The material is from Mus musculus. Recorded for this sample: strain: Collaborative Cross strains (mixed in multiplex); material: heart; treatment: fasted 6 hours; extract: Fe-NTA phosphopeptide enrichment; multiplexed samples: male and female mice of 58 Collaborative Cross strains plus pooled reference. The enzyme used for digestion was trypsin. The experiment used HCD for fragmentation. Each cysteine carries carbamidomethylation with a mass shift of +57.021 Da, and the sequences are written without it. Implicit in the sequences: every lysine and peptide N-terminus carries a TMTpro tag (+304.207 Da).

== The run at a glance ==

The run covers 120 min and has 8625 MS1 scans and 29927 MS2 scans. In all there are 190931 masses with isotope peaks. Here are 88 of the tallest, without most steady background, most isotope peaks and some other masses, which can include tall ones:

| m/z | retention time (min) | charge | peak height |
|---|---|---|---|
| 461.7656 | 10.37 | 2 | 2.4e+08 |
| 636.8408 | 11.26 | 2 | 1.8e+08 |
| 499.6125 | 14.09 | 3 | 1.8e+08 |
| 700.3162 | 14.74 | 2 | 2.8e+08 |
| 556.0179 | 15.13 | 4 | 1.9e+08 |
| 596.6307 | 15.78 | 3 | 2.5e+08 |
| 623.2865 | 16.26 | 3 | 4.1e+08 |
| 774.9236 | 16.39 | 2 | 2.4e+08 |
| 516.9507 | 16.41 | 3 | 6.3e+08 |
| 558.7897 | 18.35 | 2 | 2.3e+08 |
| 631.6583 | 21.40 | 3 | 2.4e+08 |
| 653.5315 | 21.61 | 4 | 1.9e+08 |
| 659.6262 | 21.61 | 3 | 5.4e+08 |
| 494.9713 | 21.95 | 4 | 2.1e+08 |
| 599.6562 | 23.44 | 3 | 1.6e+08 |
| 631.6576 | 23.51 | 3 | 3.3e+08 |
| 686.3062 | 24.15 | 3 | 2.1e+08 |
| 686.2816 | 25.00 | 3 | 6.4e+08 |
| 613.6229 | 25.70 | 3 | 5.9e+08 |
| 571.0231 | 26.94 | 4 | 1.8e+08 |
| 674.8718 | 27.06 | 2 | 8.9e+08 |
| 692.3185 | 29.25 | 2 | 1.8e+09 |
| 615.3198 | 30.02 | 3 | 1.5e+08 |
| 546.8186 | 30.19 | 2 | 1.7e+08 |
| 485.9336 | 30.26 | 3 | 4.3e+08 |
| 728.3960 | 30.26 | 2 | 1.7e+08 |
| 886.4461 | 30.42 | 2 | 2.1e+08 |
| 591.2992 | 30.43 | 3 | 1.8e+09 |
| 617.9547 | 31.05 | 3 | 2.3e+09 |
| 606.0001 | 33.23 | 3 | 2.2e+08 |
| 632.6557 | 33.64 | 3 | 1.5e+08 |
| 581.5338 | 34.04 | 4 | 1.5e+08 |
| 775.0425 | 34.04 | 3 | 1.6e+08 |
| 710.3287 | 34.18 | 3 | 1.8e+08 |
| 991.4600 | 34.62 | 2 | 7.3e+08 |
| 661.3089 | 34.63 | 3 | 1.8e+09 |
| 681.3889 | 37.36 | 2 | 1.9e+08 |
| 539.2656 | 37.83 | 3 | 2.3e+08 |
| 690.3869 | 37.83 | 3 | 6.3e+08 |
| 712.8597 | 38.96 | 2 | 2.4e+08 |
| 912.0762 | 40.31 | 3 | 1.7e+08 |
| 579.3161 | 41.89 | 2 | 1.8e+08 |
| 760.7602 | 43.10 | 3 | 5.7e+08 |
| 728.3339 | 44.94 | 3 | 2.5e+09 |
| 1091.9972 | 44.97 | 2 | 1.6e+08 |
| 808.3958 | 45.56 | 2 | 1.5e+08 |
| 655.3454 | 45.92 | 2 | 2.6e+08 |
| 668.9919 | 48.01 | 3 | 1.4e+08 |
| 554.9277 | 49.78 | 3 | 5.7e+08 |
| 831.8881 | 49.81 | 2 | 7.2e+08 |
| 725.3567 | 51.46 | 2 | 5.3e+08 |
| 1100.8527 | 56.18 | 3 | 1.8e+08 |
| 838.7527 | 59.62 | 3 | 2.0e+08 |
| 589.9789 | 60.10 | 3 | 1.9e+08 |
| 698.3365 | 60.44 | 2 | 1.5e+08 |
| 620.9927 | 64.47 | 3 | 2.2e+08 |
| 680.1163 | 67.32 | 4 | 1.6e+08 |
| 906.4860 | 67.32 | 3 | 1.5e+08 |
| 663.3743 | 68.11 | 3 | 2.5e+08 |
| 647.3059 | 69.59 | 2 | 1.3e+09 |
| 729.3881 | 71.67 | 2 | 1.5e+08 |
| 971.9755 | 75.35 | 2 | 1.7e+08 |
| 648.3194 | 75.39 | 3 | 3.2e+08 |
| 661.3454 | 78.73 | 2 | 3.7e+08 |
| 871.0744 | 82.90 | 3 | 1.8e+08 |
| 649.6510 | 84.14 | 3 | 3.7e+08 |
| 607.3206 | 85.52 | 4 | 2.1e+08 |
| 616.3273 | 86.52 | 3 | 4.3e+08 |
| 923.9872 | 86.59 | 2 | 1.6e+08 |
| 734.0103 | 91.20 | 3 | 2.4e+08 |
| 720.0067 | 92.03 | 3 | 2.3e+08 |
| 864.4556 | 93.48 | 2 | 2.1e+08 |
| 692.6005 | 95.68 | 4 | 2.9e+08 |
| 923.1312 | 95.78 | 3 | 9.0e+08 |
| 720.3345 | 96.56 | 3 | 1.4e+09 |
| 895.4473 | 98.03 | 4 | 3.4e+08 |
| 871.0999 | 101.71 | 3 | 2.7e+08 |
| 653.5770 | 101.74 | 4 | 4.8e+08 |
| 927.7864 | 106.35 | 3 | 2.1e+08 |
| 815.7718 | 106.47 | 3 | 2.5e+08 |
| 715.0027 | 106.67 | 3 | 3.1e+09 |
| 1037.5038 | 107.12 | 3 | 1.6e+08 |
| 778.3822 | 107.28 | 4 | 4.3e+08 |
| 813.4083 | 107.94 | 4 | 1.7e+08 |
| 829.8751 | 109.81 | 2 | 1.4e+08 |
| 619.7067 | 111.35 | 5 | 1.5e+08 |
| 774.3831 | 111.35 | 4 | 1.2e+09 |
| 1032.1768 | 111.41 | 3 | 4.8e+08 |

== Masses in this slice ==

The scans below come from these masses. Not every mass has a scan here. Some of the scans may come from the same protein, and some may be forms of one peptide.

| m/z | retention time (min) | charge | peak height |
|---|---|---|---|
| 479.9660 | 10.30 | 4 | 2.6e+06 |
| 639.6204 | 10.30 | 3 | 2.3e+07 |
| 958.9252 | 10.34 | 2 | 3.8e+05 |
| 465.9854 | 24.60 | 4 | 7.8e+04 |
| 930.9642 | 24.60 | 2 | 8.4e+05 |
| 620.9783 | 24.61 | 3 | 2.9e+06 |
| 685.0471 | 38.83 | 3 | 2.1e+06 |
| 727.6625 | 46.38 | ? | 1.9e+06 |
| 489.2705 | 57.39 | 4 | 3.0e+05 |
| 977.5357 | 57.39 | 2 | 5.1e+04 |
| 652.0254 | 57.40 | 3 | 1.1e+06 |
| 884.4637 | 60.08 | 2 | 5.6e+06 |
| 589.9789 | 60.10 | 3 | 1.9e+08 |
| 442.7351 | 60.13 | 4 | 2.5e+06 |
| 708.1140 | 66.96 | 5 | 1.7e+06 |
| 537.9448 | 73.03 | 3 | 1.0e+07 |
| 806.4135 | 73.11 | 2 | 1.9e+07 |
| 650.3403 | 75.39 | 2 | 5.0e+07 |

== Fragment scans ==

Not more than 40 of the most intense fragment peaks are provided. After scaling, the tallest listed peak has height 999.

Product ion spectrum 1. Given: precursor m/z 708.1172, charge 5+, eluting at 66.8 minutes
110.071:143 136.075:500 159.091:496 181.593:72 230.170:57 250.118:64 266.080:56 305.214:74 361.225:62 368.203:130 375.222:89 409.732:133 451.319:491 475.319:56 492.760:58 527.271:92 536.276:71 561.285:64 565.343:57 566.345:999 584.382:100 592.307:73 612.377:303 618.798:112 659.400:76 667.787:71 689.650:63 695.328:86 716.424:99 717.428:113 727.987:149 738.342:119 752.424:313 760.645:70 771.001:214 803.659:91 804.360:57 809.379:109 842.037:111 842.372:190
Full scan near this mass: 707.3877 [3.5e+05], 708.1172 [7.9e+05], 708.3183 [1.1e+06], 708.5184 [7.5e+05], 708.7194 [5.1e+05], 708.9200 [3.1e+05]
Identified fragments:
m/z 451.319: y1 +K
m/z 566.345: y2 +D
m/z 752.424: y3 +W
m/z 475.319: b2 +IG
m/z 612.377: b3 +H
m/z 375.222: b4 2+ +H
m/z 667.787: b9 2+
m/z 760.645: b17 3+
m/z 803.659: b18 3+ +E
m/z 368.203: y3-NH3 2+
m/z 409.732: b5-H3PO4 2+
m/z 561.285: b8-H3PO4 2+
m/z 618.798: b9-H3PO4 2+
m/z 584.382: a3
m/z 110.071: Imm-H
m/z 136.075: Imm-Y
m/z 159.091: Imm-W
m/z 305.214: tag ion
Candidate: IGHHS(ph)TSDDSS(ph)AYRSVDEVNYWDK, probability 25% or IGHHS(ph)TSDDSSAYRS(ph)VDEVNYWDK, probability 25% or IGHHS(ph)TSDDS(ph)SAYRSVDEVNYWDK, probability 15% or IGHHS(ph)TSDDSSAY(ph)RSVDEVNYWDK, probability 10%
Source protein: 2-oxoisovalerate dehydrogenase subunit alpha, mitochondrial (Bckdha, P50136), if the peptide is right

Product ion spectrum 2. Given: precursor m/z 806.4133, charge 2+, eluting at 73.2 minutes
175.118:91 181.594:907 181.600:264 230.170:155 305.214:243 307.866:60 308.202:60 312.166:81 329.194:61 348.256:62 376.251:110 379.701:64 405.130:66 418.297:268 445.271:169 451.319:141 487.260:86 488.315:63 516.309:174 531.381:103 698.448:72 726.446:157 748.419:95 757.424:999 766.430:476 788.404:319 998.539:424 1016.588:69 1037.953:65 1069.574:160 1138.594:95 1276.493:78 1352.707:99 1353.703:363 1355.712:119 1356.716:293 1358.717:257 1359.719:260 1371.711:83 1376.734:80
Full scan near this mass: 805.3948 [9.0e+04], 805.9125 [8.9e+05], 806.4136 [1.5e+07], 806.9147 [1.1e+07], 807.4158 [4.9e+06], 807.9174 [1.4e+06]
Identified fragments:
m/z 175.118: y1 +R
m/z 329.194: y3 +PG
m/z 487.260: y5 +SA
m/z 788.404: y8 +PGF
m/z 998.539: y10 +PL
m/z 1069.574: y11 +A
m/z 376.251: b1 +A
m/z 312.166: y3-NH3
m/z 1138.594: y12-H3PO4
m/z 445.271: b2-H3PO4
m/z 516.309: b3-H3PO4
m/z 726.446: b5-H3PO4
m/z 348.256: a1
m/z 757.424: precursor-H3PO4 2+
m/z 305.214: tag ion
Candidate: AS(ph)APLPGFSAPGR, probability 99%
Source protein: Heat shock protein beta-6 (Hspb6, Q5EBG6)

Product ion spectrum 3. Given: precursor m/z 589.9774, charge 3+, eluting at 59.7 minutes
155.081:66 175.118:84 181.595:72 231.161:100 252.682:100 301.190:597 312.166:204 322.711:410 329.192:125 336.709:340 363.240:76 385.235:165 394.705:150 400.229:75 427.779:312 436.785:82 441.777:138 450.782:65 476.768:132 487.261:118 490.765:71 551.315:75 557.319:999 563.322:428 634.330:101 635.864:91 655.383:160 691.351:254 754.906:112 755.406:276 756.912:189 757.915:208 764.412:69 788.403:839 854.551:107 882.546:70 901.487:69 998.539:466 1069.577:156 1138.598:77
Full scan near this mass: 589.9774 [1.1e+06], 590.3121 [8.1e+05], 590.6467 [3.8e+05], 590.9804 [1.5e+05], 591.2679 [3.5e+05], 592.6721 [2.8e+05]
Relative to scan 2, the neutral mass is about 156.10 Da heavier. Recurring here: that scan's y1, y3, y5, y8, y10 and y11.
Identified fragments:
m/z 175.118: y1 +R
m/z 329.192: y3 +PG
m/z 400.229: y4 +A
m/z 487.261: y5 +S
m/z 634.330: y6 +F
m/z 691.351: y7 +G
m/z 788.403: y8 +P
m/z 394.705: y8 2+
m/z 901.487: y9 +L
m/z 998.539: y10 +P
m/z 1069.577: y11 +A
m/z 231.161: b1 2+ +R
m/z 490.765: b6 2+
m/z 312.166: y3-NH3
m/z 1138.598: y12-H3PO4
m/z 301.190: b3-H3PO4 2+
m/z 336.709: b4-H3PO4 2+
m/z 385.235: b5-H3PO4 2+
m/z 882.546: b6-H3PO4
m/z 441.777: b6-H3PO4 2+
m/z 635.864: b10-H3PO4 2+
m/z 557.319: precursor-H3PO4 3+
m/z 155.081: int(PG)
Candidate: RAS(ph)APLPGFSAPGR, probability 99%
Source protein: Heat shock protein beta-6 (Hspb6, Q5EBG6)

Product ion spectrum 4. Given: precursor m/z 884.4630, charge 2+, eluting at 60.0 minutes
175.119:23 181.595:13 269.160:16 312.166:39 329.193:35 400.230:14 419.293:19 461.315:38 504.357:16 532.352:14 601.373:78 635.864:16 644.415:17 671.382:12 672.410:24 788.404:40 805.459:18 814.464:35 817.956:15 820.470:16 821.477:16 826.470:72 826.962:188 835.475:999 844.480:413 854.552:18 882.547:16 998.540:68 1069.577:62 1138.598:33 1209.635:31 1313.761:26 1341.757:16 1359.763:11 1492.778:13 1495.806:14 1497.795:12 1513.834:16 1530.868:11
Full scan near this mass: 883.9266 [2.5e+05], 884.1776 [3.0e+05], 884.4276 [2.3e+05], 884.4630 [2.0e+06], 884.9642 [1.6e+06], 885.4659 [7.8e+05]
Same neutral mass as scan 3, in a different charge state and at about the same time. Shared peaks include scan 3's y1, y3, y4, y8, y10 and y11.
Identified fragments:
m/z 175.119: y1 +R
m/z 329.193: y3 +PG
m/z 400.230: y4 +A
m/z 788.404: y8
m/z 998.540: y10 +PL
m/z 1069.577: y11 +A
m/z 461.315: b1 +R
m/z 532.352: b2 +A
m/z 312.166: y3-NH3
m/z 1138.598: y12-H3PO4
m/z 1209.635: y13-H3PO4
m/z 601.373: b3-H3PO4
m/z 672.410: b4-H3PO4
m/z 882.547: b6-H3PO4
m/z 635.864: b10-H3PO4 2+
m/z 1341.757: b11-H3PO4
m/z 671.382: b11-H3PO4 2+
m/z 504.357: a2
m/z 835.475: precursor-H3PO4 2+
Candidate: RAS(ph)APLPGFSAPGR, probability 99%
Source protein: Heat shock protein beta-6 (Hspb6, Q5EBG6)

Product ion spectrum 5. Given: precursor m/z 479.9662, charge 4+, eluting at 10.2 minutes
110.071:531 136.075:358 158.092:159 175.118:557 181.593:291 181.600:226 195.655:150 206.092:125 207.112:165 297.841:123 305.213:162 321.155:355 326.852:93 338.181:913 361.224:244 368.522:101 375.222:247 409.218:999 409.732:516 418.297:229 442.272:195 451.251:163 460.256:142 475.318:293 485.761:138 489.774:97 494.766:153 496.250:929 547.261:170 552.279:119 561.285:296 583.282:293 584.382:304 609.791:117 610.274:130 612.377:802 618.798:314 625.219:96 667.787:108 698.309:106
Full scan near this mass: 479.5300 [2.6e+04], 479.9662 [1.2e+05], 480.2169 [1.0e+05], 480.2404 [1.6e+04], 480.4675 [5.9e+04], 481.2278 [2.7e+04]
Identified fragments:
m/z 175.118: y1 +R
m/z 338.181: y2 +Y
m/z 409.218: y3 +A
m/z 496.250: y4 +S
m/z 583.282: y5 +S
m/z 698.309: y6 +D
m/z 418.297: b1 +I
m/z 475.318: b2 +G
m/z 612.377: b3 +H
m/z 375.222: b4 2+ +H
m/z 610.274: b8 2+
m/z 667.787: b9 2+ +D
m/z 158.092: y1-NH3
m/z 321.155: y2-NH3
m/z 409.732: b5-H3PO4 2+
m/z 460.256: b6-H3PO4 2+
m/z 561.285: b8-H3PO4 2+
m/z 618.798: b9-H3PO4 2+
m/z 584.382: a3
m/z 110.071: Imm-H
m/z 136.075: Imm-Y
m/z 305.213: tag ion
Candidate: IGHHS(ph)TSDDSSAYR, probability 85% or IGHHST(ph)SDDSSAYR, probability 10%
Source protein: 2-oxoisovalerate dehydrogenase subunit alpha, mitochondrial (Bckdha, P50136)

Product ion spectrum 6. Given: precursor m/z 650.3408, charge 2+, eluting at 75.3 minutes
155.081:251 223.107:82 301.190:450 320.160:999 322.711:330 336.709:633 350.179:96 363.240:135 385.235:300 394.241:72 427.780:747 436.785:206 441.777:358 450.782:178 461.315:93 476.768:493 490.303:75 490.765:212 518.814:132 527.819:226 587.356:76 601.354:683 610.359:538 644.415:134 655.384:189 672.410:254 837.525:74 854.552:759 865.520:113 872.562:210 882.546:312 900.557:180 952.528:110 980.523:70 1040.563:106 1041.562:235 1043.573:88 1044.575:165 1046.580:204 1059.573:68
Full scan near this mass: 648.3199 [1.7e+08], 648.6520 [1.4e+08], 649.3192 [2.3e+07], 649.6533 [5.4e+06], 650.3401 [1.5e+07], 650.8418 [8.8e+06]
Compared with scan 3, the neutral mass is about 468.24 Da lighter. Recurring here: that scan's b6 2+. Moved by the same mass: scan 3's y7 to 223.107 (y2 here), y8 to 320.160 (y3 here).
Identified fragments:
m/z 223.107: y2 +GF
m/z 320.160: y3 +P
m/z 461.315: b1 +R
m/z 980.523: b6
m/z 490.765: b6 2+
m/z 672.410: b4-H3PO4
m/z 336.709: b4-H3PO4 2+
m/z 385.235: b5-H3PO4 2+
m/z 882.546: b6-H3PO4
m/z 441.777: b6-H3PO4 2+
m/z 1059.573: b7-H2O
m/z 490.303: b7-H3PO4 2+
m/z 518.814: b8-H3PO4 2+
m/z 952.528: a6
m/z 601.354: precursor-H3PO4 2+
m/z 155.081: int(PG)
Candidate: RAS(ph)APLPGF, probability 99%
Source protein: Heat shock protein beta-6 (Hspb6, Q5EBG6)

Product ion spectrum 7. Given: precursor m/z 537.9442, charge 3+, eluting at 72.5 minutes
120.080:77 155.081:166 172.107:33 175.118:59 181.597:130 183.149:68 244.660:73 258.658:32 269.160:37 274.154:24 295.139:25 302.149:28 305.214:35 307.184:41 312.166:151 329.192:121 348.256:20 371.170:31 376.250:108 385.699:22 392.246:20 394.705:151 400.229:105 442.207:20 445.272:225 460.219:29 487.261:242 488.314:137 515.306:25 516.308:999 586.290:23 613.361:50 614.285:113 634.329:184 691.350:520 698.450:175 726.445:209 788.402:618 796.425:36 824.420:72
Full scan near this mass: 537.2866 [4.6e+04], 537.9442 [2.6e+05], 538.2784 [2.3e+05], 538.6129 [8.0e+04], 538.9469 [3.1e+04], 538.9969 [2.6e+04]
The same neutral mass as scan 2, at another charge. Shared peaks include scan 2's b1, y1, y3, y5 and y8.
Identified fragments:
m/z 175.118: y1 +R
m/z 329.192: y3 +PG
m/z 400.229: y4 +A
m/z 487.261: y5 +S
m/z 634.329: y6 +F
m/z 691.350: y7 +G
m/z 788.402: y8 +P
m/z 394.705: y8 2+
m/z 376.250: b1 +A
m/z 614.285: b3 +S(ph)A
m/z 824.420: b5 +PL
m/z 312.166: y3-NH3
m/z 385.699: y8-H2O 2+
m/z 445.272: b2-H3PO4
m/z 516.308: b3-H3PO4
m/z 613.361: b4-H3PO4
m/z 726.445: b5-H3PO4
m/z 348.256: a1
m/z 586.290: a3
m/z 796.425: a5
m/z 155.081: int(PG)
m/z 302.149: int(PGF)
m/z 460.219: int(PGFSA)
m/z 120.080: Imm-F
m/z 305.214: tag ion
Candidate: AS(ph)APLPGFSAPGR, probability 99%
Source protein: Heat shock protein beta-6 (Hspb6, Q5EBG6)

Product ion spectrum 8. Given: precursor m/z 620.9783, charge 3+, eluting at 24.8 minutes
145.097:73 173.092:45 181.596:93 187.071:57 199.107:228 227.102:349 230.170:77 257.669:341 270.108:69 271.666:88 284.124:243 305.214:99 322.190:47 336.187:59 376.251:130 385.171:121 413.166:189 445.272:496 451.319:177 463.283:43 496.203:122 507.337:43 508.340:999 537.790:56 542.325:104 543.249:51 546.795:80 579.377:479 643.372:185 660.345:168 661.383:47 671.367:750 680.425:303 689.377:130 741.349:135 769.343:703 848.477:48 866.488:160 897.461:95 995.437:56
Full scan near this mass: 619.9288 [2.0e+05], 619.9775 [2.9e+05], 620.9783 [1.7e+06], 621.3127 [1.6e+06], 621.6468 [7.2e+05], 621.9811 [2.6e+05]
Identified fragments:
m/z 451.319: y1 +K
m/z 508.340: y2 +G
m/z 579.377: y3 +A
m/z 680.425: y4 +T
m/z 866.488: y6 +GE
m/z 546.795: y8 2+ +PE
m/z 376.251: b1 +A
m/z 543.249: b2 +S(ph)
m/z 769.343: b4 +PE
m/z 995.437: b6 +PE
m/z 848.477: y6-H2O
m/z 537.790: y8-H2O 2+
m/z 445.272: b2-H3PO4
m/z 542.325: b3-H3PO4
m/z 671.367: b4-H3PO4
m/z 897.461: b6-H3PO4
m/z 741.349: a4
m/z 145.097: int(TA-CO)
m/z 173.092: int(TA)
m/z 187.071: int(EG)
m/z 199.107: int(PE-CO)
m/z 227.102: int(PE)
m/z 284.124: int(PEG)
m/z 413.166: int(EPEG)
m/z 305.214: tag ion
Candidate: AS(ph)PEPEGETAGK, probability 99%
Source protein: Interferon regulatory factor 2-binding protein 1 (Irf2bp1, Q8R3Y8)

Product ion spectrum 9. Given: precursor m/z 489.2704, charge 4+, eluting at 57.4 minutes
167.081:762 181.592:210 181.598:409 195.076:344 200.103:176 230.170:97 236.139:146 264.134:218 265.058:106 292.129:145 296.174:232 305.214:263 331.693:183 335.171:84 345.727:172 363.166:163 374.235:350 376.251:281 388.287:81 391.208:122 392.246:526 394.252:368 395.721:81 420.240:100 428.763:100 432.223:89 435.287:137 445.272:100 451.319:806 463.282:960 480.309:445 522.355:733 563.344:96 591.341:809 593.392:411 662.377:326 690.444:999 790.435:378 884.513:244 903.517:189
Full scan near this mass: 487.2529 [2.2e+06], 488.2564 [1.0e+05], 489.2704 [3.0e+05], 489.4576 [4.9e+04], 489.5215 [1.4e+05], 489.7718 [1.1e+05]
Identified fragments:
m/z 451.319: y1 +K
m/z 522.355: y2 +A
m/z 593.392: y3 +A
m/z 690.444: y4 +P
m/z 345.727: y4 2+
m/z 394.252: y5 2+ +P
m/z 392.246: b1 +S
m/z 463.282: b2 +A
m/z 591.341: b3 +Q
m/z 662.377: b4 +A
m/z 790.435: b5 +Q
m/z 903.517: b6 +L
m/z 428.763: y6-H3PO4 2+
m/z 445.272: b2-H2O
m/z 435.287: a2
m/z 563.344: a3
m/z 200.103: int(AQ)
m/z 265.058: int(PS(ph))
m/z 305.214: tag ion
Candidate: SAQAQLPS(ph)PPAAK, probability 99%
Source protein: Heat shock protein beta-6 (Hspb6, Q5EBG6)

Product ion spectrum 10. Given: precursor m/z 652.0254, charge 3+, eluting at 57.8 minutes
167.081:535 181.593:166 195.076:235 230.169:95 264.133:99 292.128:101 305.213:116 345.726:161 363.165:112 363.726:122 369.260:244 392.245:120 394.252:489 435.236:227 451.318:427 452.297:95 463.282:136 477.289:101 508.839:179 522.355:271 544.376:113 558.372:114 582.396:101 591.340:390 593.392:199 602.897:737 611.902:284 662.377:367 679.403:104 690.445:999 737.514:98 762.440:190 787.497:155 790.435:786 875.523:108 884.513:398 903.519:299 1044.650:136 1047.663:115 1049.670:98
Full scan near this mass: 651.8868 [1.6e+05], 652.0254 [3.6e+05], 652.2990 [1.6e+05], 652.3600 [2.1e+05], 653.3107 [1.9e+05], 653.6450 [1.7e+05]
Same neutral mass as scan 9, in a different charge state and at about the same time. Recurring here: scan 9's b5, b6, y1, y2, y3, y4, y4 2+ and y5 2+.
Identified fragments:
m/z 451.318: y1 +K
m/z 522.355: y2 +A
m/z 593.392: y3 +A
m/z 690.445: y4 +P
m/z 345.726: y4 2+
m/z 787.497: y5 +P
m/z 394.252: y5 2+
m/z 392.245: b1 +S
m/z 463.282: b2 +A
m/z 591.340: b3 +Q
m/z 662.377: b4 +A
m/z 790.435: b5 +Q
m/z 903.519: b6 +L
m/z 477.289: y7-H3PO4 2+
m/z 762.440: a5
m/z 875.523: a6
m/z 305.213: tag ion
Candidate: SAQAQLPS(ph)PPAAK, probability 99%
Source protein: Heat shock protein beta-6 (Hspb6, Q5EBG6)

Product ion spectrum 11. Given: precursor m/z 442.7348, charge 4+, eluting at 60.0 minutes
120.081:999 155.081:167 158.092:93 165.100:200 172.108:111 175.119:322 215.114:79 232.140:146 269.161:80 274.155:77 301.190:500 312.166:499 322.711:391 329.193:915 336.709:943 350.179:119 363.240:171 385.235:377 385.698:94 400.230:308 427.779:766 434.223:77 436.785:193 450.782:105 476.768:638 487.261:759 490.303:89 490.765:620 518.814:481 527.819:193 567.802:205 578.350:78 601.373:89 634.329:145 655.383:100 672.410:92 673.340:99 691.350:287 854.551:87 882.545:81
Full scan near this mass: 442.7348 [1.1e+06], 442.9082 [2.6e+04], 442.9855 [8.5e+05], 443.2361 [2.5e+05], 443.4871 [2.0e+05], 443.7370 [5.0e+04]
Same neutral mass as scan 3, at another charge and at about the same time. Recurring here: scan 3's b6 2+, y1, y3, y4, y5, y6 and y7.
Identified fragments:
m/z 175.119: y1 +R
m/z 232.140: y2 +G
m/z 329.193: y3 +P
m/z 165.100: y3 2+
m/z 400.230: y4 +A
m/z 487.261: y5 +S
m/z 634.329: y6 +F
m/z 691.350: y7 +G
m/z 350.179: b3 2+ +RAS(ph)
m/z 385.698: b4 2+ +A
m/z 434.223: b5 2+ +P
m/z 490.765: b6 2+ +L
m/z 567.802: b8 2+ +PG
m/z 158.092: y1-NH3
m/z 215.114: y2-NH3
m/z 312.166: y3-NH3
m/z 673.340: y7-H2O
m/z 601.373: b3-H3PO4
m/z 301.190: b3-H3PO4 2+
m/z 672.410: b4-H3PO4
m/z 336.709: b4-H3PO4 2+
m/z 385.235: b5-H3PO4 2+
m/z 882.545: b6-H3PO4
m/z 490.303: b7-H3PO4 2+
m/z 518.814: b8-H3PO4 2+
m/z 155.081: int(PG)
m/z 120.081: Imm-F
Candidate: RAS(ph)APLPGFSAPGR, probability 99%
Source protein: Heat shock protein beta-6 (Hspb6, Q5EBG6)

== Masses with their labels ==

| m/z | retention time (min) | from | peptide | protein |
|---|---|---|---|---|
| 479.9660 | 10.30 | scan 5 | IGHHS(ph)TSDDSSAYR (site uncertain) | Bckdha |
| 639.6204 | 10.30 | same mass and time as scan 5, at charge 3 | IGHHS(ph)TSDDSSAYR (site uncertain) | Bckdha |
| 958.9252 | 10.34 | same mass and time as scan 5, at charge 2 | IGHHS(ph)TSDDSSAYR (site uncertain) | Bckdha |
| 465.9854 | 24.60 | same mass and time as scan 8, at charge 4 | AS(ph)PEPEGETAGK | Irf2bp1 |
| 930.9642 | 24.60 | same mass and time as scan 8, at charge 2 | AS(ph)PEPEGETAGK | Irf2bp1 |
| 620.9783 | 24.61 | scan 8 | AS(ph)PEPEGETAGK | Irf2bp1 |
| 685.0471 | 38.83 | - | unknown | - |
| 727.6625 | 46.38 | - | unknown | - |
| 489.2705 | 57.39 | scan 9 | SAQAQLPS(ph)PPAAK | Hspb6 |
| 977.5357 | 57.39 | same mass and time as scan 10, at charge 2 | SAQAQLPS(ph)PPAAK | Hspb6 |
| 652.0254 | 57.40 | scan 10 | SAQAQLPS(ph)PPAAK | Hspb6 |
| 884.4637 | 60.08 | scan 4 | RAS(ph)APLPGFSAPGR | Hspb6 |
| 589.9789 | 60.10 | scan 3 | RAS(ph)APLPGFSAPGR | Hspb6 |
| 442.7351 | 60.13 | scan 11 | RAS(ph)APLPGFSAPGR | Hspb6 |
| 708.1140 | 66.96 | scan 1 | IGHHS(ph)TSDDSS(ph)AYRSVDEVNYWDK (only a guess) | Bckdha, if the peptide is right |
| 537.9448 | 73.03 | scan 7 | AS(ph)APLPGFSAPGR | Hspb6 |
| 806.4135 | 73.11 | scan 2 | AS(ph)APLPGFSAPGR | Hspb6 |
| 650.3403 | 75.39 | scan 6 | RAS(ph)APLPGF | Hspb6 |

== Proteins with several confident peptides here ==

- Scans 2, 3, 4, 6, 7, 9, 10 and 11: 4 peptides of Heat shock protein beta-6 (Hspb6, Q5EBG6). These scans cover residues 14-27 and 150-162 of its 162 residues.